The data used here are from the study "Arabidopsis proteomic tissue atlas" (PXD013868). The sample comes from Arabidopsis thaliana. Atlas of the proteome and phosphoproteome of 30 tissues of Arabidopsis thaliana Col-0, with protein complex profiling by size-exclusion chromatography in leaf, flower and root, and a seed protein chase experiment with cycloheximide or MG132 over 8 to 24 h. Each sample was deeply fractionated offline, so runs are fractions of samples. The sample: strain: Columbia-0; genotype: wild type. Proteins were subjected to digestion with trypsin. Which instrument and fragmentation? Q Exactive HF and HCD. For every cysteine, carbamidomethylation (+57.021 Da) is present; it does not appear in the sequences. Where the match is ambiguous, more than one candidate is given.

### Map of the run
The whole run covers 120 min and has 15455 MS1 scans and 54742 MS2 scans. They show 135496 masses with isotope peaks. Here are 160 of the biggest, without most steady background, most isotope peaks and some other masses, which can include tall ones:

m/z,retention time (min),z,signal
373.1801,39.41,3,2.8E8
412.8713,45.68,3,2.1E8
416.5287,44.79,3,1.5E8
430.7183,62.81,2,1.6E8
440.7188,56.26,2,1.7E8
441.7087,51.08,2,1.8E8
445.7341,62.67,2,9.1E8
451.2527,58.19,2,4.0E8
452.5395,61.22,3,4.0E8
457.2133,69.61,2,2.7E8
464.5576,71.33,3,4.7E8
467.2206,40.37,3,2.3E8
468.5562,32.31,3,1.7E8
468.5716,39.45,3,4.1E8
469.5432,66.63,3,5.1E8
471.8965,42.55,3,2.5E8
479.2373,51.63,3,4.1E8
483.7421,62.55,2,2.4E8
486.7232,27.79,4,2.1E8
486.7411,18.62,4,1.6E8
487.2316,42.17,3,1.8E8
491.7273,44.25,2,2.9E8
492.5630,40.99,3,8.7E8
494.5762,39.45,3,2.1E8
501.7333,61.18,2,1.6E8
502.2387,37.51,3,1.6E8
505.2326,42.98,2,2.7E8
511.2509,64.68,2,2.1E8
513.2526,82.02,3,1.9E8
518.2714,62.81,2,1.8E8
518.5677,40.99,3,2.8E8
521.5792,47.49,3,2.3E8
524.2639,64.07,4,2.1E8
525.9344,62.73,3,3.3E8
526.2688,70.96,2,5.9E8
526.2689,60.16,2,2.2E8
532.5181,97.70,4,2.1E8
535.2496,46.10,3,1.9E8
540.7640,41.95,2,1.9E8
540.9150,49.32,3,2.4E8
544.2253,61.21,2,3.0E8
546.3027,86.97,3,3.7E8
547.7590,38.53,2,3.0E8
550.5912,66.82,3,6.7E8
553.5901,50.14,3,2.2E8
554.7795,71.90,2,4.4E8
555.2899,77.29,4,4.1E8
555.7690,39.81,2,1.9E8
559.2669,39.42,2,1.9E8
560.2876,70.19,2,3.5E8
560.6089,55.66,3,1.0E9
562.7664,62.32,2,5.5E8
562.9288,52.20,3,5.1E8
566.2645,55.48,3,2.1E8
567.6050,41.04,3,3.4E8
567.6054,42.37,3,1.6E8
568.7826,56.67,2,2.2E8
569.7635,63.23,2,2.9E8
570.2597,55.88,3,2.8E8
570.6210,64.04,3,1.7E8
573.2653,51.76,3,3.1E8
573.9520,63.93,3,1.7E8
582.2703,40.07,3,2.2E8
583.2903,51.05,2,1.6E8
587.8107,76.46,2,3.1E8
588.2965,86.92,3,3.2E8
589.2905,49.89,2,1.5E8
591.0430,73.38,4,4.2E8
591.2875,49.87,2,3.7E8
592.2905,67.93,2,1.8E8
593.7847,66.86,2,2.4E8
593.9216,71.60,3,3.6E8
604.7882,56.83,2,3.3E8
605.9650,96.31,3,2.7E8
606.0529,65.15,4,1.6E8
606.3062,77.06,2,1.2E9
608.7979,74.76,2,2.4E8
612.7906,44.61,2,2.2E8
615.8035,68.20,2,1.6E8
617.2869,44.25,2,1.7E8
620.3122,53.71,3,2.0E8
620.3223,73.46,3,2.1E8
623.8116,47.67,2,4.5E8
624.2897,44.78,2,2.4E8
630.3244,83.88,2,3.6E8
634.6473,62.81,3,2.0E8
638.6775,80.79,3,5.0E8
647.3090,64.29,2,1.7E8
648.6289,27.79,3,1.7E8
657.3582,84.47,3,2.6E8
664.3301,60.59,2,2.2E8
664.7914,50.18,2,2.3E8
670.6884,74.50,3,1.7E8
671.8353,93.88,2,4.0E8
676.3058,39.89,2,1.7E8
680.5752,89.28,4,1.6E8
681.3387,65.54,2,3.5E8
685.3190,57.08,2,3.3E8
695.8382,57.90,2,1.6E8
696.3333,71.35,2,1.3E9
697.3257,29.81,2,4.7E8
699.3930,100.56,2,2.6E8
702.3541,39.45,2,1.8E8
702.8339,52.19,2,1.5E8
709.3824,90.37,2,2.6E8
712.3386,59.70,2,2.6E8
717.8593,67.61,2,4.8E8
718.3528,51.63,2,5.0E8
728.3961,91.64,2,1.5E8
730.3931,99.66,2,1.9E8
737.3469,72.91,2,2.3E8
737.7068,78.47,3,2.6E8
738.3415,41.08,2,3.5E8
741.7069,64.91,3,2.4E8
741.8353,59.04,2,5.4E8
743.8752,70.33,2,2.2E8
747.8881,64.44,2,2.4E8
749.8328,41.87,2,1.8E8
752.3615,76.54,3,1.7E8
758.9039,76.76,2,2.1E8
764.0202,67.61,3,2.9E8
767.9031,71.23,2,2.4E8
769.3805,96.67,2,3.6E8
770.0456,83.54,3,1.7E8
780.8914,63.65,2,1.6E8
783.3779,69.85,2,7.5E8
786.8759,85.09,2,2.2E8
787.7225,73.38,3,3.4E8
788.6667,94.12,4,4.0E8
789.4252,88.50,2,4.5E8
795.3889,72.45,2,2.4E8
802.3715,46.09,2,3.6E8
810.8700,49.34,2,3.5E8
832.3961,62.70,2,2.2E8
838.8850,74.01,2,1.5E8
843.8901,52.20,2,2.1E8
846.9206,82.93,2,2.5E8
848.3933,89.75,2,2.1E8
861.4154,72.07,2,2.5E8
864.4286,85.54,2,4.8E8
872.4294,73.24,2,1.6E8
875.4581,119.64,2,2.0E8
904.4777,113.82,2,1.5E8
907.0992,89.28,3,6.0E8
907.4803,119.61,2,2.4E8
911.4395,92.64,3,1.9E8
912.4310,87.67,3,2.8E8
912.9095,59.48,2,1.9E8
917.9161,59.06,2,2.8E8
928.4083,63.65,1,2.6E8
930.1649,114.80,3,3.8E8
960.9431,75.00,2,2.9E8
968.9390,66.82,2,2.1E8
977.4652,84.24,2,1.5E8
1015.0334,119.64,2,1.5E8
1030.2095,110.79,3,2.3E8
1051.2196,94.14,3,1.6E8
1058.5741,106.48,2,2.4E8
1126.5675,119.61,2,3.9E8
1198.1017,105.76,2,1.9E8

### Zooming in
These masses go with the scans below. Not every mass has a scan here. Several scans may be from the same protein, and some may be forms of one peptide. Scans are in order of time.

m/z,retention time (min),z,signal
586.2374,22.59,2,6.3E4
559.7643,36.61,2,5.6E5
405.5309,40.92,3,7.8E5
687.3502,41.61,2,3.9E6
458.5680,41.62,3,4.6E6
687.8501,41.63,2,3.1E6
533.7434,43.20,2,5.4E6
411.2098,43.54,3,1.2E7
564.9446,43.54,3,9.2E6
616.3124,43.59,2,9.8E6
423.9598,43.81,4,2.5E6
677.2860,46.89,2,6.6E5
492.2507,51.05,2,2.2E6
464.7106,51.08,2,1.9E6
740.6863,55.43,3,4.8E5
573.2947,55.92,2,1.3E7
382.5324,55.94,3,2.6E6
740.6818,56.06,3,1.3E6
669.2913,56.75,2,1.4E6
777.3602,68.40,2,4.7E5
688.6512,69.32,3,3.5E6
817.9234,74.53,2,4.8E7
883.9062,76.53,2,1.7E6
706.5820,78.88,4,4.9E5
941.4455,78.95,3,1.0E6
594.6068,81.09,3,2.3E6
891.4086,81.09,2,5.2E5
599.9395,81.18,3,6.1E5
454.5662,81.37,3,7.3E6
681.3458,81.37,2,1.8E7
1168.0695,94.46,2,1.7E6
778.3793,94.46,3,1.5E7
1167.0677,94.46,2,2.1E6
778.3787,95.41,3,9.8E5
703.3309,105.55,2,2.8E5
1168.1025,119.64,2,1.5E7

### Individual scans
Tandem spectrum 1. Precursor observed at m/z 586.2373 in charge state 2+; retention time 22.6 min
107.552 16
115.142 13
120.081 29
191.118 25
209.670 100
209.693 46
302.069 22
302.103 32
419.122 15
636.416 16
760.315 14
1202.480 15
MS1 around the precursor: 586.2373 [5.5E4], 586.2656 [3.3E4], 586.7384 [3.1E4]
Candidate: no reliable match

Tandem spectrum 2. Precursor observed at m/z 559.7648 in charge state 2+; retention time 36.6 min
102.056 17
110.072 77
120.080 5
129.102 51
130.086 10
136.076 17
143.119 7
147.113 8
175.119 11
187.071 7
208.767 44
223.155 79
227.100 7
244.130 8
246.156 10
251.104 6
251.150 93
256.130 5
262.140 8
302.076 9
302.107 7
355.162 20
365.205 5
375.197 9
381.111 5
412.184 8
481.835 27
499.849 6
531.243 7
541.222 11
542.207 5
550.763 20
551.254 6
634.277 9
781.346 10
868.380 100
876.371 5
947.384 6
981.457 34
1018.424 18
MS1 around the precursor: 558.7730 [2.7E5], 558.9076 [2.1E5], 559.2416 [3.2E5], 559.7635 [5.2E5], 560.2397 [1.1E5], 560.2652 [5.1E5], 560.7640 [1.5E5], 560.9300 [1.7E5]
Candidate: HLSFSGDEAR (99%)
Explained peaks:
immonium E 102.056
immonium H 110.072
immonium F 120.080
y1 175.119
a2 223.155
y2 246.156
b2 251.150
y3 375.197
parent-H2O++ 550.763
parent-NH3++ 551.254
y6 634.277
y7 781.346
y8 868.380
y9 981.457

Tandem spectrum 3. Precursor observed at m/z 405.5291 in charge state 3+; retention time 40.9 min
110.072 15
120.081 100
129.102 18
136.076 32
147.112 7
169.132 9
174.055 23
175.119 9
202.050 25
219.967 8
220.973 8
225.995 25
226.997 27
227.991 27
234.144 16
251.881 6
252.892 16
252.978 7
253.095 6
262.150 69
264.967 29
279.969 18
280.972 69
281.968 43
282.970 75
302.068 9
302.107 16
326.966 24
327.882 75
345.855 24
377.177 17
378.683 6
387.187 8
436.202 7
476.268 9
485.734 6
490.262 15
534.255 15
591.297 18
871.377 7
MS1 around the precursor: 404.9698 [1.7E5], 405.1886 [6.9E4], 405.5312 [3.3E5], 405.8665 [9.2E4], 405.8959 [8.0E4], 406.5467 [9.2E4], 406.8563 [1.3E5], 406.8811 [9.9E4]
Candidate: FPVDHEIN[Deamidated]SR (99%)
Explained peaks:
immonium H 110.072
immonium F 120.081
y1 175.119
y2 262.150
y3 377.177
y6++ 378.683
y7++ 436.202
y8++ 485.734
y4 490.262
y9++ 534.255
y7 871.377

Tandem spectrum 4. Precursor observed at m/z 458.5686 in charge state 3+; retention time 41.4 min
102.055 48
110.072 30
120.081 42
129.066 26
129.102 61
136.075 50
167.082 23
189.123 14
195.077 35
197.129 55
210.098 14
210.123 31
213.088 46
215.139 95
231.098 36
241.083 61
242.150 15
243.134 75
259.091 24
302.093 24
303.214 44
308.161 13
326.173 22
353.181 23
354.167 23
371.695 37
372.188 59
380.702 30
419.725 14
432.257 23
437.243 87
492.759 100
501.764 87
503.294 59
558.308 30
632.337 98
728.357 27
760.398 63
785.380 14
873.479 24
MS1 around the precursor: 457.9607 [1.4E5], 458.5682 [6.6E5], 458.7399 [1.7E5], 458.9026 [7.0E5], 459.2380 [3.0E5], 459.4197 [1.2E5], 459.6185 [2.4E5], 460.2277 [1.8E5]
Candidate: EEIELQEAERK (99%)
Explained peaks:
a1 102.055
y1-H2O 129.102
internal EI-CO 215.139
a2 231.098
b2-H2O 241.083
internal LQ 242.150
internal EI 243.134
b2 259.091
y2 303.214
y5-NH3++ 308.161
b3-H2O 354.167
y6-H2O++ 371.695
y6-NH3++ 372.188
y6++ 380.702
y3 432.257
y7++ 437.243
y8-H2O++ 492.759
y8++ 501.764
y4 503.294
y9++ 558.308
y5 632.337
y6 760.398
y7 873.479

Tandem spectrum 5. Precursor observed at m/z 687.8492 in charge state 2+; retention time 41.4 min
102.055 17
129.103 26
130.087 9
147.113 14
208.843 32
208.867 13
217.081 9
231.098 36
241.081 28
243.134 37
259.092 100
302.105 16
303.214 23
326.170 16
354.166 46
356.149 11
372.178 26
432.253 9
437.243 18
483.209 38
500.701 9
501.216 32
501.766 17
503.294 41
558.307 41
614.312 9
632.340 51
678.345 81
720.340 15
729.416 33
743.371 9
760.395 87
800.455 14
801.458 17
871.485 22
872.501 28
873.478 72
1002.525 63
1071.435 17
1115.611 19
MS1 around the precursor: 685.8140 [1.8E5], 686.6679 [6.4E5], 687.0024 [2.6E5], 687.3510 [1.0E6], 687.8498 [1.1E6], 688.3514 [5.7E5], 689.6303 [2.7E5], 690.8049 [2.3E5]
Candidate: EEIELQEAERK with an M+1 precursor (99%)
Explained peaks:
a1 102.055
y1-H2O 129.103
y1-NH3 130.087
y1 147.113
a2 231.098
b2-H2O 241.081
internal EI 243.134
b2 259.092
y2 303.214
b3-H2O 354.166
b3 372.178
y3 432.253
y7++ 437.243
b4-H2O 483.209
b4 501.216
y8++ 501.766
y4 503.294
y9++ 558.307
b5 614.312
y5 632.340
parent-H2O++ 678.345
y6-NH3 743.371
y6 760.395
y7 873.478
y8 1002.525
y9 1115.611

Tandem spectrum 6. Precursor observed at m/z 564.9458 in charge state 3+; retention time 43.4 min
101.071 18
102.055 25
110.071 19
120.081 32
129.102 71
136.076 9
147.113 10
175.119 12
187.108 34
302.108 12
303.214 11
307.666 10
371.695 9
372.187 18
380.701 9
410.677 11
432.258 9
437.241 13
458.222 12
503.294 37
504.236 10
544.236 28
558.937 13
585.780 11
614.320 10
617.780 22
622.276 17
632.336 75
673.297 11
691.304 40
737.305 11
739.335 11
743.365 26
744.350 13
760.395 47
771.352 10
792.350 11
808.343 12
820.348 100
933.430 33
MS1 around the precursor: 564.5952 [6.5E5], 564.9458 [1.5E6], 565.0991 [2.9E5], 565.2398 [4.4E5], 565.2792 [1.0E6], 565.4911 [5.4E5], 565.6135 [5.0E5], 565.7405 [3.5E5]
Candidate: EREEFELQEAERK (99%)
Explained peaks:
immonium Q 101.071
a1 102.055
immonium F 120.081
y1-H2O 129.102
y1 147.113
y2 303.214
y5-H2O++ 307.666
y6-H2O++ 371.695
y6-NH3++ 372.187
y6++ 380.701
b6++ 410.677
y3 432.258
y7++ 437.241
y4 503.294
b4 544.236
parent-H2O+++ 558.937
y5-H2O 614.320
y5 632.336
b5-H2O 673.297
b5 691.304
y6-NH3 743.365
y6 760.395
a6 792.350
b6 820.348
b7 933.430
Probable second peptide in the scan: DVKDPESIADHM[Oxidation]YR/3 at m/z 564.59, with y1 175.119, b4 458.222, y4 622.276, y5 737.305, b7 771.352, y6 808.343

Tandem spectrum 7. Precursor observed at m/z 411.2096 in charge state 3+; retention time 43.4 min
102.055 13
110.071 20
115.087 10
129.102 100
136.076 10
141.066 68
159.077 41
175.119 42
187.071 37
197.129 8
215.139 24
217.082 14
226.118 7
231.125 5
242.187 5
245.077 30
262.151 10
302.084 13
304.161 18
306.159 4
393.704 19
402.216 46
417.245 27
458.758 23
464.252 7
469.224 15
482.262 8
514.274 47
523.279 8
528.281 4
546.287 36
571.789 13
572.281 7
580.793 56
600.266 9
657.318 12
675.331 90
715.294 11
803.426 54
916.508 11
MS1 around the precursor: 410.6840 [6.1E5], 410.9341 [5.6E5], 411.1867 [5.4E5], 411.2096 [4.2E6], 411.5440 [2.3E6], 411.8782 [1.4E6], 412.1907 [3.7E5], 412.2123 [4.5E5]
Candidate: ADEIKEELER (99%)
Explained peaks:
immonium E 102.055
a2 159.077
y1 175.119
b2 187.071
internal DE-CO 217.082
internal IK 242.187
internal DE 245.077
y2 304.161
y6-NH3++ 393.704
y6++ 402.216
y3 417.245
y7++ 458.758
y8-H2O++ 514.274
y8++ 523.279
y4-H2O 528.281
y4 546.287
y9-H2O++ 571.789
y9-NH3++ 572.281
y9++ 580.793
y5-H2O 657.318
y5 675.331
y6 803.426
y7 916.508

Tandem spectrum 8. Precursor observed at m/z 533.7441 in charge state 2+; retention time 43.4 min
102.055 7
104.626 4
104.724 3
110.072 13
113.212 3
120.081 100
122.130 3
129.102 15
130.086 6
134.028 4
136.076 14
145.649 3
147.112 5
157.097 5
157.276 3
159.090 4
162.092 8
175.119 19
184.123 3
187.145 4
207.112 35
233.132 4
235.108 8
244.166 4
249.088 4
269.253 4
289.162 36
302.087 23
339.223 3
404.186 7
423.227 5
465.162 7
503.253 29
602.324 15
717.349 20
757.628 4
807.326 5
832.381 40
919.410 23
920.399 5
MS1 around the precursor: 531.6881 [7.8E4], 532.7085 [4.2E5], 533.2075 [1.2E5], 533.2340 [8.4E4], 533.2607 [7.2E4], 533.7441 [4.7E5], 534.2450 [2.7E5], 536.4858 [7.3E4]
Candidate: FSDDVVDNR (99%)
Explained peaks:
immonium F 120.081
y1 175.119
a2 207.112
b2 235.108
y2 289.162
y3 404.186
b4 465.162
y4 503.253
y5 602.324
y6 717.349
y7 832.381
y8 919.410

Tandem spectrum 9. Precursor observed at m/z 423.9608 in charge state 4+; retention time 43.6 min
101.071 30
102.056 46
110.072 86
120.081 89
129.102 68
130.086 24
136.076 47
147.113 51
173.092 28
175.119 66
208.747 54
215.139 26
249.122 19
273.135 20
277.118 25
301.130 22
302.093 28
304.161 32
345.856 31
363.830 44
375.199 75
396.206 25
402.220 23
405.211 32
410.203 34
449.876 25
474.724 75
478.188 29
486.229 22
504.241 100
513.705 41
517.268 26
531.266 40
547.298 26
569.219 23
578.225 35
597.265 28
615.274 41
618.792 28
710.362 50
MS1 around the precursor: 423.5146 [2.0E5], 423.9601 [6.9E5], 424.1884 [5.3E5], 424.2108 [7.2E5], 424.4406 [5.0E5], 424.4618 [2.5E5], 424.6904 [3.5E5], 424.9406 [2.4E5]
Candidate: KEREEFELQEAER (99%)
Explained peaks:
immonium Q 101.071
immonium E 102.056
immonium F 120.081
y1 175.119
y2 304.161
y3 375.199
b6++ 410.203
b7++ 474.724
y4-H2O 486.229
y4 504.241
b8++ 531.266
y5-NH3 615.274

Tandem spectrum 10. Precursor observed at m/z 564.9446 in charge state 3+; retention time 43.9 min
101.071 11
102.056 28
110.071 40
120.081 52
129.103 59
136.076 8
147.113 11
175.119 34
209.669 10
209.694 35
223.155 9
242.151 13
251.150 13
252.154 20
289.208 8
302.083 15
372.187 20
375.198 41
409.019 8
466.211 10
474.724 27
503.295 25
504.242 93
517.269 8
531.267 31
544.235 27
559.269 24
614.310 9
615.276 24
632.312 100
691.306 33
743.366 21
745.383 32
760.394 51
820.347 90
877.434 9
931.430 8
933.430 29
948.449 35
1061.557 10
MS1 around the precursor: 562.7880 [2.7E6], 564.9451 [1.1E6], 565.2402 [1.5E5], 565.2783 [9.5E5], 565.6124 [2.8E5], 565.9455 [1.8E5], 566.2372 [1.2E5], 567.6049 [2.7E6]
Same precursor as scan 6. Recurring here: scan 6's b4, b5, b6, b7, y1, y4 and y6.
Candidate: EREEFELQEAERK (99%)
Explained peaks:
immonium Q 101.071
a1 102.056
immonium F 120.081
y1-H2O 129.103
y1 147.113
y4++ 252.154
y6-NH3++ 372.187
y4 503.295
b4 544.235
parent-NH3+++ 559.269
b5 691.306
y6-NH3 743.366
y6 760.394
b6 820.347
b7 933.430

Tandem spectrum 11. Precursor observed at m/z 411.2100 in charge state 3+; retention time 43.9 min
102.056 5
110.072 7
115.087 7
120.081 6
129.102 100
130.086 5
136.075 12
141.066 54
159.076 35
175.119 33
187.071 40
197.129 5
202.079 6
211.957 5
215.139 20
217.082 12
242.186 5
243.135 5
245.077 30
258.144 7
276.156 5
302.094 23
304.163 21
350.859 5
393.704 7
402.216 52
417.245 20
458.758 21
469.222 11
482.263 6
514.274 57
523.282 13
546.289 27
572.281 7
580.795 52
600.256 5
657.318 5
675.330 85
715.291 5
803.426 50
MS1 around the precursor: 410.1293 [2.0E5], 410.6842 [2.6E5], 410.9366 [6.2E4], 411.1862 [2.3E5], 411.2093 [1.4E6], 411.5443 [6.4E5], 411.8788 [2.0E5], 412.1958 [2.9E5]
Same precursor as scan 7. The peaks in common include that scan's y3, y4, y5, y6, y6++, y7++, y8++ and y9++.
Candidate: ADEIKEELER (99%)
Explained peaks:
immonium E 102.056
a2 159.076
y1 175.119
b2 187.071
internal EI-CO 215.139
internal DE-CO 217.082
internal IK 242.186
internal EI 243.135
internal DE 245.077
internal KE 258.144
y2 304.163
y6-NH3++ 393.704
y6++ 402.216
y3 417.245
y7++ 458.758
y8-H2O++ 514.274
y8++ 523.282
y4 546.289
y9-NH3++ 572.281
y9++ 580.795
y5-H2O 657.318
y5 675.330
y6 803.426

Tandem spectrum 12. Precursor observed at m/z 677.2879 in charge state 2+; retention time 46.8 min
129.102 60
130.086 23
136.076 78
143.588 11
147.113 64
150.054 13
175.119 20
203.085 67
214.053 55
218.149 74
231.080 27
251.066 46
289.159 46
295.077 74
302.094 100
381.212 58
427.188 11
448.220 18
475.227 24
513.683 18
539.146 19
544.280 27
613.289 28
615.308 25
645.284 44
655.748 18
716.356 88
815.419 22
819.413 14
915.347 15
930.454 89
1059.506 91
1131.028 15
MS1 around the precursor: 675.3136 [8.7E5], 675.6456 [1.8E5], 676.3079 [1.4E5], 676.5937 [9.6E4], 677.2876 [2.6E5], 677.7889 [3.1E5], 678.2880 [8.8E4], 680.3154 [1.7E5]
Candidate: M[Oxidation]M[Oxidation]EDVTAYYAK (99%)
Explained peaks:
y1-H2O 129.102
y1-NH3 130.086
immonium Y 136.076
y1 147.113
y2 218.149
b2-CH4SO 231.080
b2 295.077
y3 381.212
b4 539.146
y4 544.280
y5 615.308
parent-CH4SO++ 645.284
y6 716.356
y7 815.419
y8 930.454
y9 1059.506

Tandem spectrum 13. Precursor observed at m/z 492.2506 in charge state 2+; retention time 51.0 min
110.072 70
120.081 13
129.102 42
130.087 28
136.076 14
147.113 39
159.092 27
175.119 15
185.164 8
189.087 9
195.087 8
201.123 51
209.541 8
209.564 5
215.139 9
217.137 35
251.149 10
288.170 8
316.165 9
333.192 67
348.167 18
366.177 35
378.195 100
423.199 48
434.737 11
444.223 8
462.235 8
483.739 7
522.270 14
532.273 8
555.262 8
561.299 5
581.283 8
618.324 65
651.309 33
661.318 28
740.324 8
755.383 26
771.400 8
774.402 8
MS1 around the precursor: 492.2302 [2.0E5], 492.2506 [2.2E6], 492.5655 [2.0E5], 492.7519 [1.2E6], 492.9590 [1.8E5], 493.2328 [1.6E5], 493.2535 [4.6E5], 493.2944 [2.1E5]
Candidate: DLHGVEWK (99%)
Explained peaks:
immonium H 110.072
y1-H2O 129.102
y1-NH3 130.087
y1 147.113
immonium W 159.092
internal HG 195.087
a2 201.123
internal LH 251.149
y2-NH3 316.165
y2 333.192
b3-H2O 348.167
b3 366.177
y6++ 378.195
b4 423.199
y7++ 434.737
y3-H2O 444.223
y3 462.235
parent-NH3++ 483.739
b5 522.270
y4 561.299
y5 618.324
b6 651.309
y6 755.383

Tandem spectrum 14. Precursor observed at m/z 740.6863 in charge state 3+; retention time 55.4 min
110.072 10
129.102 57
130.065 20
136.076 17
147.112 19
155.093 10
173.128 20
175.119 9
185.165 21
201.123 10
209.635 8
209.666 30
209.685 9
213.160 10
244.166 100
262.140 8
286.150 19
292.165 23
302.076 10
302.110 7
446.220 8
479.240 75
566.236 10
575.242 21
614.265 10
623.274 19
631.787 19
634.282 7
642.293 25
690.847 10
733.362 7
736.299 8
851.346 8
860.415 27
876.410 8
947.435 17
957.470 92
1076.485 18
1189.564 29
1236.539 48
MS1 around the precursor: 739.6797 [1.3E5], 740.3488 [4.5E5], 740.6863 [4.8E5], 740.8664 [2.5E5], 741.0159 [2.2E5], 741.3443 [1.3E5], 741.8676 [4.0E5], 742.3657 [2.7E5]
Candidate: EEHKDDPPSNLPPCDIIDK with an M+1 precursor (90%)
Explained peaks:
immonium H 110.072
y1-H2O 129.102
y1 147.112
y2 262.140
y8++ 479.240
b10-H2O++ 566.236
b10++ 575.242
b11-NH3++ 623.274
b11++ 631.787
y13++ 733.362
b6-H2O 736.299
b7 851.346
y7 860.415
y8 957.470

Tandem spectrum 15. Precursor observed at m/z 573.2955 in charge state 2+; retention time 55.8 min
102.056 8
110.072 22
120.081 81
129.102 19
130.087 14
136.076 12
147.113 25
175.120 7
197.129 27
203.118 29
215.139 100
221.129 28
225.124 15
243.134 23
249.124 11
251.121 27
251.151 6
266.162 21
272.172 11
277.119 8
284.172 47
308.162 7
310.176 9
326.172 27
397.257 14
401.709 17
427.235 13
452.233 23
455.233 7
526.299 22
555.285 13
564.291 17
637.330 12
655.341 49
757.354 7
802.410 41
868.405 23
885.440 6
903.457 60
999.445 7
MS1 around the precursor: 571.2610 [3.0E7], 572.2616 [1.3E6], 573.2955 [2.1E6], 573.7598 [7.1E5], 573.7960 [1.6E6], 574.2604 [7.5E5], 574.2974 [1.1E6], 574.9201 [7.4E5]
Candidate: ELTFEEIHK (99%)
Explained peaks:
a1 102.056
immonium H 110.072
immonium F 120.081
y1-H2O 129.102
y1-NH3 130.087
y1 147.113
a2 215.139
internal TF-CO 221.129
b2-H2O 225.124
b2 243.134
internal TF 249.124
internal IH 251.151
y2-H2O 266.162
internal FE 277.119
y2 284.172
b3-H2O 326.172
y3 397.257
y6++ 401.709
y7++ 452.233
y4 526.299
parent-H2O++ 564.291
y5-H2O 637.330
y5 655.341
y6 802.410
y7-H2O 885.440
y7 903.457

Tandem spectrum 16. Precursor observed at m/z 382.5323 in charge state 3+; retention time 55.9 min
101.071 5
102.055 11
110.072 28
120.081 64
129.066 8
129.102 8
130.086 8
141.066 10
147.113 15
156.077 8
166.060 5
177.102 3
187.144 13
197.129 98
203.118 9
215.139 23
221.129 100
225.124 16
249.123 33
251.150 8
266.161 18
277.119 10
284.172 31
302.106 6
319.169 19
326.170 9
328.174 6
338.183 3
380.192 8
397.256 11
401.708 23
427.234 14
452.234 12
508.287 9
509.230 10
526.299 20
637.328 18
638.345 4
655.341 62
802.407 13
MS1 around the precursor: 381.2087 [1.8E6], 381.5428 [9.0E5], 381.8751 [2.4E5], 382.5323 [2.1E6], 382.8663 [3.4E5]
The same neutral mass as scan 15, at another charge and at about the same time. Shared peaks include that scan's y1, y2, y3, y4, y5, y6, y6++ and y7++.
Candidate: ELTFEEIHK (99%)
Explained peaks:
a1 102.055
immonium H 110.072
immonium F 120.081
y1-H2O 129.102
y1-NH3 130.086
y1 147.113
a2 215.139
internal TF-CO 221.129
b2-H2O 225.124
internal TF 249.123
internal IH 251.150
y2-H2O 266.161
internal FE 277.119
y2 284.172
y5-H2O++ 319.169
b3-H2O 326.170
y5++ 328.174
internal EIH 380.192
y3 397.256
y6++ 401.708
y7++ 452.234
y4-H2O 508.287
y4 526.299
y5-H2O 637.328
y5 655.341
y6 802.407

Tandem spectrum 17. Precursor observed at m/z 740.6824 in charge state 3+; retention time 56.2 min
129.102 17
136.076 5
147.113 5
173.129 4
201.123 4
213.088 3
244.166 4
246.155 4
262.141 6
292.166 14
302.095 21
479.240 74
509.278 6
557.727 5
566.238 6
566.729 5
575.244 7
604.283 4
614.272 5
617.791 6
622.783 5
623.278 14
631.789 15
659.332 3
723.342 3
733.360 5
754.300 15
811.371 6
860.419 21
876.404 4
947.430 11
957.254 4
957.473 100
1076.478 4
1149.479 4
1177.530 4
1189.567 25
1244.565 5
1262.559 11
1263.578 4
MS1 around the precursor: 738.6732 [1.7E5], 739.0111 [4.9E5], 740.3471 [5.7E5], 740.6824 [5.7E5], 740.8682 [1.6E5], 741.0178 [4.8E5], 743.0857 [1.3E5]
Candidate: EEHKDDPPSNLPPCDIIDK with an M+1 precursor (90%)
Explained peaks:
y1-H2O 129.102
y1 147.113
internal DP 213.088
y2 262.141
y8++ 479.240
b10-H2O++ 566.238
b10-NH3++ 566.729
b10++ 575.244
b11-H2O++ 622.783
b11-NH3++ 623.278
b11++ 631.789
b6 754.300
y7 860.419
y8 957.473
b10 1149.479
b11-H2O 1244.565
b11 1262.559

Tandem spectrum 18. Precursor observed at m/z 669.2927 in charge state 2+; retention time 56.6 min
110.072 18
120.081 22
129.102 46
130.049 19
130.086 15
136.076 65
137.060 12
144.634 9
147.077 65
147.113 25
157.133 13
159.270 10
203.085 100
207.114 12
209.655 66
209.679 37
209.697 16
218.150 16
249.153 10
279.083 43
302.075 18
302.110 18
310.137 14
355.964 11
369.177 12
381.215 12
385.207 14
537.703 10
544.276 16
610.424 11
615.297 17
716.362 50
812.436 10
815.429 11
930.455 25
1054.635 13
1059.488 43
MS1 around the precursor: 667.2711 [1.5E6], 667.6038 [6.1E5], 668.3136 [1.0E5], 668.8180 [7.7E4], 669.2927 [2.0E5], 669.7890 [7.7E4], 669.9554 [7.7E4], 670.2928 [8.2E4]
Relative to scan 12, the neutral mass is about 15.99 Da lighter. Recurring here: that scan's y1, y2, y3, y4, y6, y7 and y8. Shifted by that mass: that scan's b2 to 279.083.
Candidate: M[Oxidation]MEDVTAYYAK (50%) or MM[Oxidation]EDVTAYYAK (50%)
Explained peaks (first sequence):
y1-H2O 129.102
y1-NH3 130.086
immonium Y 136.076
y1 147.113
y2 218.150
b2 279.083
y3 381.215
y4 544.276
y6 716.362
y7 815.429
y8 930.455

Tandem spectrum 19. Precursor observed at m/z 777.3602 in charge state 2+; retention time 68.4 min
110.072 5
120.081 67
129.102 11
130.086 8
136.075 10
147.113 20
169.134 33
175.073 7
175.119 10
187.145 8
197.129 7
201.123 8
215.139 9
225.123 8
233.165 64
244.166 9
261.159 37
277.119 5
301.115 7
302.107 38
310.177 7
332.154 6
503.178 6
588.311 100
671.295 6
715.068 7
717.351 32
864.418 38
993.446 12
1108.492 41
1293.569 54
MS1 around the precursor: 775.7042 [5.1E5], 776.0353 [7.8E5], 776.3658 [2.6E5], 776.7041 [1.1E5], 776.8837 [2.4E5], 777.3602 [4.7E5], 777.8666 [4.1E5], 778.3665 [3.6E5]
Candidate: FLGQDEFEPTTNR (90%)
Explained peaks:
immonium F 120.081
y1 175.119
a2 233.165
b2 261.159
internal EF 277.119
internal GQD 301.115
y5 588.311
y6 717.351
y7 864.418
y8 993.446
y9 1108.492
y11 1293.569

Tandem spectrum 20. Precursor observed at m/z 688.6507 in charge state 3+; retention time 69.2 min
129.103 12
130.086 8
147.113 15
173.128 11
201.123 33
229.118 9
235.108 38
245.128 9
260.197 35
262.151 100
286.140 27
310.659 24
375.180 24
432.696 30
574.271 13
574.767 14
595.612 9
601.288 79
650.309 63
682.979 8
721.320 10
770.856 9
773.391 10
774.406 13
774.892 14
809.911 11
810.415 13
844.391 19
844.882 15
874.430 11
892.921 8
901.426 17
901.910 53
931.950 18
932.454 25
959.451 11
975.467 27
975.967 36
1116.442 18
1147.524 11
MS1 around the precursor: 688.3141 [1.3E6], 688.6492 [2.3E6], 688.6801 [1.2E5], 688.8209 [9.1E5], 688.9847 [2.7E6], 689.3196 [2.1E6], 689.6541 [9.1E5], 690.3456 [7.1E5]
Candidate: DFPFVPRPEDDESRDSR (90%)
Explained peaks:
a2 235.108
y2-NH3 245.128
y2 262.151
y5++ 310.659
y6++ 375.180
y7++ 432.696
y15+++ 601.288
y16+++ 650.309
parent-NH3+++ 682.979
y12-NH3++ 721.320
y13-NH3++ 770.856
b14++ 844.391
y15-NH3++ 892.921
y15++ 901.426
b15++ 901.910

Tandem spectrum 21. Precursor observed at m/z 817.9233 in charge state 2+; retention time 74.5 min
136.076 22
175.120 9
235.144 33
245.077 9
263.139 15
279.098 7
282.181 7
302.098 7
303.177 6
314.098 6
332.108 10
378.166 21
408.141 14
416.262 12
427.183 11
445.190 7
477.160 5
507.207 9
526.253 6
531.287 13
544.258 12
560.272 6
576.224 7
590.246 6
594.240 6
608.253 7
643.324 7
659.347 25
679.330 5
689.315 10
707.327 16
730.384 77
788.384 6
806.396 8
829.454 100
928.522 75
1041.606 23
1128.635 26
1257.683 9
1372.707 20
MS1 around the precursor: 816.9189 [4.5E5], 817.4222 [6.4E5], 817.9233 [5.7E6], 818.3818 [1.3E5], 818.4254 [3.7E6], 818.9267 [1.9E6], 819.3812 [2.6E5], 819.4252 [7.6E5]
Candidate: VYDESLVVAQDLQR (99%)
Explained peaks:
immonium Y 136.076
y1 175.120
a2 235.144
internal DE 245.077
b2 263.139
internal YD 279.098
y2 303.177
internal DES-H2O 314.098
internal DES 332.108
b3 378.166
internal YDE 408.141
y3 416.262
internal DESL 445.190
b4 507.207
y4 531.287
b5-H2O 576.224
b5 594.240
y5 659.347
a6 679.330
b6-H2O 689.315
b6 707.327
y6 730.384
b7-H2O 788.384
b7 806.396
y7 829.454
y8 928.522
y9 1041.606
y10 1128.635
y11 1257.683
y12 1372.707

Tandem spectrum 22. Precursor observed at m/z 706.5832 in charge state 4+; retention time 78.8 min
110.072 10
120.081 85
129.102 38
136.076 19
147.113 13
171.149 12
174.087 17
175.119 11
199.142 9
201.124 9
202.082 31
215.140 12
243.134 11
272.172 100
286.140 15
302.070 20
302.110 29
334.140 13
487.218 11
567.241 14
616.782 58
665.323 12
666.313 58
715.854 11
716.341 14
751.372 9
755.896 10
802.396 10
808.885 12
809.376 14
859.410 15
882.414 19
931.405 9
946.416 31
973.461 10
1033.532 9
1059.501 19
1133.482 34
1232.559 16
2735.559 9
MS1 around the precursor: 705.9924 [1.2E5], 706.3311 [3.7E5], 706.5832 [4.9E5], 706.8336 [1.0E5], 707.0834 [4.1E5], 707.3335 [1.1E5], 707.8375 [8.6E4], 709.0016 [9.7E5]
Candidate: NSDGISKDEIFDAVVVCNGHYTEPR with an M+1 precursor (99%)
Explained peaks:
immonium H 110.072
immonium F 120.081
immonium Y 136.076
a2 174.087
y1 175.119
internal IS 201.124
b2 202.082
internal EI-CO 215.140
internal EI 243.134
y2 272.172
internal DGI 286.140
internal FDA 334.140
b5 487.218
y9++ 567.241
y10++ 616.782
y5 665.323
y11++ 666.313
y12++ 715.854
y13++ 751.372
y6 802.396
y14++ 808.885
y7 859.410
y15++ 882.414
b9 946.416
y8 973.461
b10 1059.501
y9 1133.482
y10 1232.559

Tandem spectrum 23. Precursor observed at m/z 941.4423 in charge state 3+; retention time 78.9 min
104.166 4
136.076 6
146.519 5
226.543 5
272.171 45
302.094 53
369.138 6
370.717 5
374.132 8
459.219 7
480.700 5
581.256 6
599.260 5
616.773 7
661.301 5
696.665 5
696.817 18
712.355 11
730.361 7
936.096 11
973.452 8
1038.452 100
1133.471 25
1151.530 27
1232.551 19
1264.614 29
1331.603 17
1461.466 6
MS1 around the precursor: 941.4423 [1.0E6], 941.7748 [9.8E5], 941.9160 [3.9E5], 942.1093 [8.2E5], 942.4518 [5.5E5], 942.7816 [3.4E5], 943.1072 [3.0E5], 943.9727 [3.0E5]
Candidate: NSDGISKDEIFDAVVVCNGHYTEPR (90%)
Explained peaks:
immonium Y 136.076
y2 272.171
b4 374.132
y10++ 616.773
b12++ 661.301
b13++ 696.817
y8 973.452
y9 1133.471
y10 1232.551
y11 1331.603
Probable second peptide in the scan: EASESILLPSESGFDGSR/2 at m/z 940.95, with b7 730.361, y10 1038.452, y11 1151.530, y12 1264.614

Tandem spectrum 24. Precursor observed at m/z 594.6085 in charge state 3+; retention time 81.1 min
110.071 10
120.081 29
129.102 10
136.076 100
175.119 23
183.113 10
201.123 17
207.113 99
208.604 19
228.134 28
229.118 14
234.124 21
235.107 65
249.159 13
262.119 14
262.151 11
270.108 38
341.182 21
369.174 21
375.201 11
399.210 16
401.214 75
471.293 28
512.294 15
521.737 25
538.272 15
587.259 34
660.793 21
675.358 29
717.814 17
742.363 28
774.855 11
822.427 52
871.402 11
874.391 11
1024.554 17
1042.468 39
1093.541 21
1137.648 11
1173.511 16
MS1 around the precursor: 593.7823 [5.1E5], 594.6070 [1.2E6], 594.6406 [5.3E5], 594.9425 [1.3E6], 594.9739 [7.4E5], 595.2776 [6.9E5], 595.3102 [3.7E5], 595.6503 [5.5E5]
Candidate: AYLNFMGNEFGHPER (99%)
Explained peaks:
immonium H 110.071
immonium F 120.081
immonium Y 136.076
y1 175.119
a2 207.113
internal LN 228.134
internal NF-CO 234.124
b2 235.107
internal NF 262.119
internal LNF 375.201
y3 401.214
y9++ 521.737
y4 538.272
y10++ 587.259
y11++ 660.793
y12++ 717.814
y6 742.363
y7 871.402
y9 1042.468
y10 1173.511

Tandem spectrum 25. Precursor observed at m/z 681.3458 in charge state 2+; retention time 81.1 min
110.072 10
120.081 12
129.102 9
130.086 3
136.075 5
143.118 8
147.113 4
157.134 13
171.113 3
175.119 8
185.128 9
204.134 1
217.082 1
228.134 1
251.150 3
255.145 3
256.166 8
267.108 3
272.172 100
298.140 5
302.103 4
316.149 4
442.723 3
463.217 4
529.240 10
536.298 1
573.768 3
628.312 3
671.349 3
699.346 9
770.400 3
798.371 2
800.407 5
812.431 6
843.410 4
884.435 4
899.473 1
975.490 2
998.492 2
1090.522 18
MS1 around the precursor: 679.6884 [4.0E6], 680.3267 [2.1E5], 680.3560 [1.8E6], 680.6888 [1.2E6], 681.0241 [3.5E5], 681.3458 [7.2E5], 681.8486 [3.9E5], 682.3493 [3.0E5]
Candidate: DSLFVHIYDPR (99%)
Explained peaks:
immonium H 110.072
immonium F 120.081
immonium Y 136.075
y1 175.119
internal HI 251.150
y2-NH3 255.145
y2 272.172
b3-H2O 298.140
b3 316.149
b4 463.217
internal HIYD 529.240
a6 671.349
b6 699.346
y6 800.407
b7 812.431
y7 899.473
b8 975.490
b9 1090.522

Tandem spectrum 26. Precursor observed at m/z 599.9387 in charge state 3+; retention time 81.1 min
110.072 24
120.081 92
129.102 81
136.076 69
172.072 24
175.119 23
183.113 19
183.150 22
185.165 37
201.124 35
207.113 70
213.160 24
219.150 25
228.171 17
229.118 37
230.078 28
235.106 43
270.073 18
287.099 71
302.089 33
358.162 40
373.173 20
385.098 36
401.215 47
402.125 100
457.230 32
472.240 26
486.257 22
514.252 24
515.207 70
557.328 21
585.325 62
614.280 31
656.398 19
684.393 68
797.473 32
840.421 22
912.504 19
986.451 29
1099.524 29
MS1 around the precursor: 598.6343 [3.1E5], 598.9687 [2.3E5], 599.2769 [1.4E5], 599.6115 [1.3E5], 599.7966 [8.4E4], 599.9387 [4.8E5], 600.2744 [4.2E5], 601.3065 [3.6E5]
Relative to scan 24, this peptide measures about 15.99 Da heavier. The peaks in common include that scan's b2, y1 and y3.
Candidate: AYLNFM[Oxidation]GNEFGHPER (60%)
Explained peaks:
immonium H 110.072
immonium F 120.081
immonium Y 136.076
y1 175.119
a2 207.113
b2 235.106
y3 401.215

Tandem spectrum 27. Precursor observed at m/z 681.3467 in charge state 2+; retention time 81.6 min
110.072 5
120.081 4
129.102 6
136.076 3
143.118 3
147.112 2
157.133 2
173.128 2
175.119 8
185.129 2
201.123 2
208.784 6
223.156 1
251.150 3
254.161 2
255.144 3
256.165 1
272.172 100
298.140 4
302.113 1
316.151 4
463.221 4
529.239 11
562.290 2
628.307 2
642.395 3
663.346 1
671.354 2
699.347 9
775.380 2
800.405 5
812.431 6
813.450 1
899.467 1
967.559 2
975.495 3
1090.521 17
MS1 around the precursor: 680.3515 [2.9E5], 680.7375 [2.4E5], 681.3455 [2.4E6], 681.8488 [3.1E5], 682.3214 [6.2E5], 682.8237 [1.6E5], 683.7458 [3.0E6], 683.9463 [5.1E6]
Same precursor as scan 25. The peaks in common include scan 25's b6, b7, b8, b9, y1, y2, y6 and y7.
Candidate: DSLFVHIYDPR (99%)
Explained peaks:
immonium H 110.072
immonium F 120.081
immonium Y 136.076
internal SL-CO 173.128
y1 175.119
internal SL 201.123
internal HI-CO 223.156
internal HI 251.150
y2-H2O 254.161
y2-NH3 255.144
y2 272.172
b3-H2O 298.140
b3 316.151
b4 463.221
internal HIYD 529.239
b5 562.290
y5 663.346
a6 671.354
b6 699.347
y6 800.405
b7 812.431
y7 899.467
b8 975.495
b9 1090.521

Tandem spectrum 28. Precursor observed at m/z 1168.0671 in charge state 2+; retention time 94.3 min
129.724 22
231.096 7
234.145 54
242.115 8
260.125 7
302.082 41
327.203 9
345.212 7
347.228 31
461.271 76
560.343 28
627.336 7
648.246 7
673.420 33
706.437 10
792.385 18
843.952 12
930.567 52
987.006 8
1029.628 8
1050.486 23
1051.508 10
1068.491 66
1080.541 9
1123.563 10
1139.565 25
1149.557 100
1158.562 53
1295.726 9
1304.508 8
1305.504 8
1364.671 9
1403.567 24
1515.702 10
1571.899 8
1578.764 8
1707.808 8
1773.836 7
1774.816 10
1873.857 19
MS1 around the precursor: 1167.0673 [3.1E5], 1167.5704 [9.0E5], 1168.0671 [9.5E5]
Candidate: SSGETADDQFEHVGSILVNISK with an M+2 precursor (99%)
Explained peaks:
internal ET 231.096
y2 234.145
internal LVN 327.203
y3 347.228
y4 461.271
y5 560.343
b7 648.246
y6 673.420
y9 930.567
y18++ 987.006
y10 1029.628
b20++ 1050.486
y19++ 1051.508
y21++ 1123.563
parent-NH3++ 1158.562
y12 1295.726
b12 1304.508
b12 M+1 1305.504
b13 1403.567

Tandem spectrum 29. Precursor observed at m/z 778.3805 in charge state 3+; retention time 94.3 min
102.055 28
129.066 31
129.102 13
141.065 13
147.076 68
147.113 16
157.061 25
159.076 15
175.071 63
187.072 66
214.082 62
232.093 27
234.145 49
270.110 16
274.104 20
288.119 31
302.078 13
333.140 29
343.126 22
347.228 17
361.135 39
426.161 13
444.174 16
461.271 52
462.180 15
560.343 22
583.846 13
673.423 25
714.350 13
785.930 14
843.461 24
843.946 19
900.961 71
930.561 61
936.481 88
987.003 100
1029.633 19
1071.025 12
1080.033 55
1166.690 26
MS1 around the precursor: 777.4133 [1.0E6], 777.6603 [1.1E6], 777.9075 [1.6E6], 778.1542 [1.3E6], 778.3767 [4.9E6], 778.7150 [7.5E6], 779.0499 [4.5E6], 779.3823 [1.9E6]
Candidate: SSGETADDQFEHVGSILVNISK (99%)
Explained peaks:
immonium E 102.055
y1-H2O 129.102
a2 147.076
y1 147.113
b2-H2O 157.061
internal GE-CO 159.076
b2 175.071
internal GE 187.072
b3-H2O 214.082
b3 232.093
y2 234.145
internal GET-H2O 270.110
internal SGE 274.104
internal GET 288.119
a4 333.140
b4-H2O 343.126
y3 347.228
b4 361.135
b5-H2O 444.174
y4 461.271
b5 462.180
y5 560.343
y11++ 583.846
y6 673.423
y14++ 785.930
y16++ 900.961
y9 930.561
y17++ 936.481
y18++ 987.003
y10 1029.633
y20-H2O++ 1071.025
y20++ 1080.033
y11 1166.690

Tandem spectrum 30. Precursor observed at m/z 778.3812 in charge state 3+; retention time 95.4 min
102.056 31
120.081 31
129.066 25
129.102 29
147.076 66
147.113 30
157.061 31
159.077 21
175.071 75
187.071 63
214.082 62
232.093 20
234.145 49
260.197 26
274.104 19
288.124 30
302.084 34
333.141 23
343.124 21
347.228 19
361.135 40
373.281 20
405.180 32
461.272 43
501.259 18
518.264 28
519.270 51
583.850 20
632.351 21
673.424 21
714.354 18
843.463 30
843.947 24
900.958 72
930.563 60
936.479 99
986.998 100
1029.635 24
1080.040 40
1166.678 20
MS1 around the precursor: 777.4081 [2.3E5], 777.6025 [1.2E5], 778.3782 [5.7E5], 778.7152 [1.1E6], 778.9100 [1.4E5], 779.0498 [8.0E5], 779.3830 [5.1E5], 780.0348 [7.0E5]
The same precursor as scan 29. The peaks in common include scan 29's y9, y10, y11, y11++, y16++, y17++, y18++ and y20++.
Candidate: SSGETADDQFEHVGSILVNISK (99%)
Explained peaks:
immonium E 102.056
immonium F 120.081
y1-H2O 129.102
a2 147.076
y1 147.113
b2-H2O 157.061
internal GE-CO 159.077
b2 175.071
internal GE 187.071
b3-H2O 214.082
b3 232.093
y2 234.145
internal SGE 274.104
a4 333.141
b4-H2O 343.124
y3 347.228
b4 361.135
internal QFE 405.180
y4 461.272
y11++ 583.850
y6 673.424
y16++ 900.958
y9 930.563
y17++ 936.479
y18++ 986.998
y10 1029.635
y20++ 1080.040
y11 1166.678

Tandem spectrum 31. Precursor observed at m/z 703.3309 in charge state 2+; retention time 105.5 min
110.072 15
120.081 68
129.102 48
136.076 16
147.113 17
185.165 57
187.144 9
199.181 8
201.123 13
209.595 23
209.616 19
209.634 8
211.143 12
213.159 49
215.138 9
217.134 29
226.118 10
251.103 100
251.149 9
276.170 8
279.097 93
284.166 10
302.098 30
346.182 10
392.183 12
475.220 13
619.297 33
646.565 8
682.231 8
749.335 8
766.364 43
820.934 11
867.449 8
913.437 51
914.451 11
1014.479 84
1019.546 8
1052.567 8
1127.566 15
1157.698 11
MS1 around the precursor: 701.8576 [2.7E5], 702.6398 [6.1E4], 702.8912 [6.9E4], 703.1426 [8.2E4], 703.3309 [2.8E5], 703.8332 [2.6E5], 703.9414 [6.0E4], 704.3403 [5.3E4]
Candidate: DYLTFFCLGNR (99%)
Explained peaks:
immonium F 120.081
immonium Y 136.076
internal LT-CO 187.144
internal LT 215.138
a2 251.103
b2 279.097
y3 346.182
b3 392.183
b4-H2O 475.220
y5 619.297
y6-NH3 749.335
y6 766.364
y7 913.437
y8 1014.479
y9 1127.566

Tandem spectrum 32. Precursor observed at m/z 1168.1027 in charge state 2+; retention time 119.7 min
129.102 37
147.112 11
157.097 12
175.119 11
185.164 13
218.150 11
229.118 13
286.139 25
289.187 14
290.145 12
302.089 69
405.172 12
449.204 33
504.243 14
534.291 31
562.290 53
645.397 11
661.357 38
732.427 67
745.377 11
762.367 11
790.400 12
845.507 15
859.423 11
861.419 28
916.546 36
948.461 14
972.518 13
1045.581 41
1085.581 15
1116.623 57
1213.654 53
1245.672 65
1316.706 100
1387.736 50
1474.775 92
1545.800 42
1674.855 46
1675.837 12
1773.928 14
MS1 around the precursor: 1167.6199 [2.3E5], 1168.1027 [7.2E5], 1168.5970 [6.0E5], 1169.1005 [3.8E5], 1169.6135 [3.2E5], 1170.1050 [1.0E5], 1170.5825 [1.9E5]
Candidate: GVEYLVEASAAEAEAISATLAAAK (99%)
Explained peaks:
a2 129.102
y1 147.112
b2 157.097
y2 218.150
internal VE 229.118
b3 286.139
y3 289.187
b4 449.204
a5 534.291
b5 562.290
y7 645.397
b6 661.357
y8 732.427
b7 790.400
y9 845.507
y10 916.546
b9 948.461
y11 1045.581
y12 1116.623
y13 1245.672
y14 1316.706
y15 1387.736
y16 1474.775
y17 1545.800
y18 1674.855
y19 1773.928

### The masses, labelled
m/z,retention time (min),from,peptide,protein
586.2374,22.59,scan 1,unknown,-
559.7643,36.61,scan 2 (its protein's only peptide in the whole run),HLSFSGDEAR,DUF6 (rests on one peptide)
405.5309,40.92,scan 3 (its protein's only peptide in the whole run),FPVDHEIN[Deamidated]SR,Appr-1-p processing enzyme family protein (Q94JV1) (rests on one peptide)
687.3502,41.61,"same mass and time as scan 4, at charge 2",EEIELQEAERK,Thioredoxin domain-containing protein (A0A178VM82)
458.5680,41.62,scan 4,EEIELQEAERK,Thioredoxin domain-containing protein (A0A178VM82)
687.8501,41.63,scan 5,EEIELQEAERK with an M+1 precursor,Thioredoxin domain-containing protein (A0A178VM82)
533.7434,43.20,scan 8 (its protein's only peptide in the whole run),FSDDVVDNR,UNE12 (rests on one peptide)
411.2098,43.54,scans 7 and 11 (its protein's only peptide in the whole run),ADEIKEELER,ATJ13 (rests on one peptide)
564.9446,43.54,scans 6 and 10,EREEFELQEAERK,Thioredoxin domain-containing protein (A0A178VM82)
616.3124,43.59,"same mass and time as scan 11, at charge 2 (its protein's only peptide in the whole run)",ADEIKEELER,ATJ13 (rests on one peptide)
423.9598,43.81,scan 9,KEREEFELQEAER,Thioredoxin domain-containing protein (A0A178VM82)
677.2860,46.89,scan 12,M[Oxidation]M[Oxidation]EDVTAYYAK,FMOGS-OX5
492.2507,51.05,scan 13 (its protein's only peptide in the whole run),DLHGVEWK,ARF4 (rests on one peptide)
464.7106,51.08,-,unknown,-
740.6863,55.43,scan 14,EEHKDDPPSNLPPCDIIDK with an M+1 precursor,SBE3
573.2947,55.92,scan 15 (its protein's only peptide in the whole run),ELTFEEIHK,rRNA biogenesis protein RRP36 (Q8W1E4) (rests on one peptide)
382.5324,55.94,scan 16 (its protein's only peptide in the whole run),ELTFEEIHK,rRNA biogenesis protein RRP36 (Q8W1E4) (rests on one peptide)
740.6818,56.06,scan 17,EEHKDDPPSNLPPCDIIDK with an M+1 precursor,SBE3
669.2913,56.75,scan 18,M[Oxidation]MEDVTAYYAK (site uncertain),FMOGS-OX5
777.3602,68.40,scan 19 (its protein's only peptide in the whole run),FLGQDEFEPTTNR,GDPDL3 (rests on one peptide)
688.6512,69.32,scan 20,DFPFVPRPEDDESRDSR,FMOGS-OX5
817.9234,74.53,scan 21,VYDESLVVAQDLQR,CYP71
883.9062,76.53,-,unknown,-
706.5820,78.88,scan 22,NSDGISKDEIFDAVVVCNGHYTEPR with an M+1 precursor,FMOGS-OX5
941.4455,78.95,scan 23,NSDGISKDEIFDAVVVCNGHYTEPR,FMOGS-OX5
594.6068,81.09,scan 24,AYLNFMGNEFGHPER,SBE3
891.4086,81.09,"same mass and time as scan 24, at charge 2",AYLNFMGNEFGHPER,SBE3
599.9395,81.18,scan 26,AYLNFM[Oxidation]GNEFGHPER (uncertain),"SBE3, if the peptide is right"
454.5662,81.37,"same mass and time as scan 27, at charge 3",DSLFVHIYDPR,CYP71
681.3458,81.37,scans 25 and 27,DSLFVHIYDPR,CYP71
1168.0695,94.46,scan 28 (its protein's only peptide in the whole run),SSGETADDQFEHVGSILVNISK with an M+2 precursor,Protein HGH1 homolog (F4HUI7) (rests on one peptide)
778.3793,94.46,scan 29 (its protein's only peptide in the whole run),SSGETADDQFEHVGSILVNISK,Protein HGH1 homolog (F4HUI7) (rests on one peptide)
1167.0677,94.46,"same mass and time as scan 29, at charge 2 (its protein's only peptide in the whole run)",SSGETADDQFEHVGSILVNISK,Protein HGH1 homolog (F4HUI7) (rests on one peptide)
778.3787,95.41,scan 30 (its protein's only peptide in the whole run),SSGETADDQFEHVGSILVNISK,Protein HGH1 homolog (F4HUI7) (rests on one peptide)
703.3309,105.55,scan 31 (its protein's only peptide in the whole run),DYLTFFCLGNR,PLDALPHA2 (or a close relative) (rests on one peptide)
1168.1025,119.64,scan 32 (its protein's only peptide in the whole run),GVEYLVEASAAEAEAISATLAAAK,BSL2 (or a close relative) (rests on one peptide)

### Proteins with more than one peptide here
- Scans 4, 5, 6, 9 and 10: 3 peptides of Thioredoxin domain-containing protein (AXX17_At3g51050, A0A178VM82). These scans cover residues 401-411 and 424-437 of its 594 residues.
- Scans 12, 18, 20, 22 and 23: 3 peptides of Flavin-containing monooxygenase FMO GS-OX5 (FMOGS-OX5, A8MRX0). These scans cover residues 90-106, 153-177 and 360-370 of its 459 residues.
- Scans 14, 17 and 24: 2 peptides of 1,4-alpha-glucan-branching enzyme 3, chloroplastic/amyloplastic (SBE3, D2WL32). These scans cover residues 269-287 and 731-745 of its 899 residues. Scan 26 may belong here too.
- Scans 21, 25 and 27: 2 peptides of Peptidyl-prolyl cis-trans isomerase CYP71 (CYP71, Q8W4D0). These scans cover residues 179-189 and 296-309 of its 631 residues.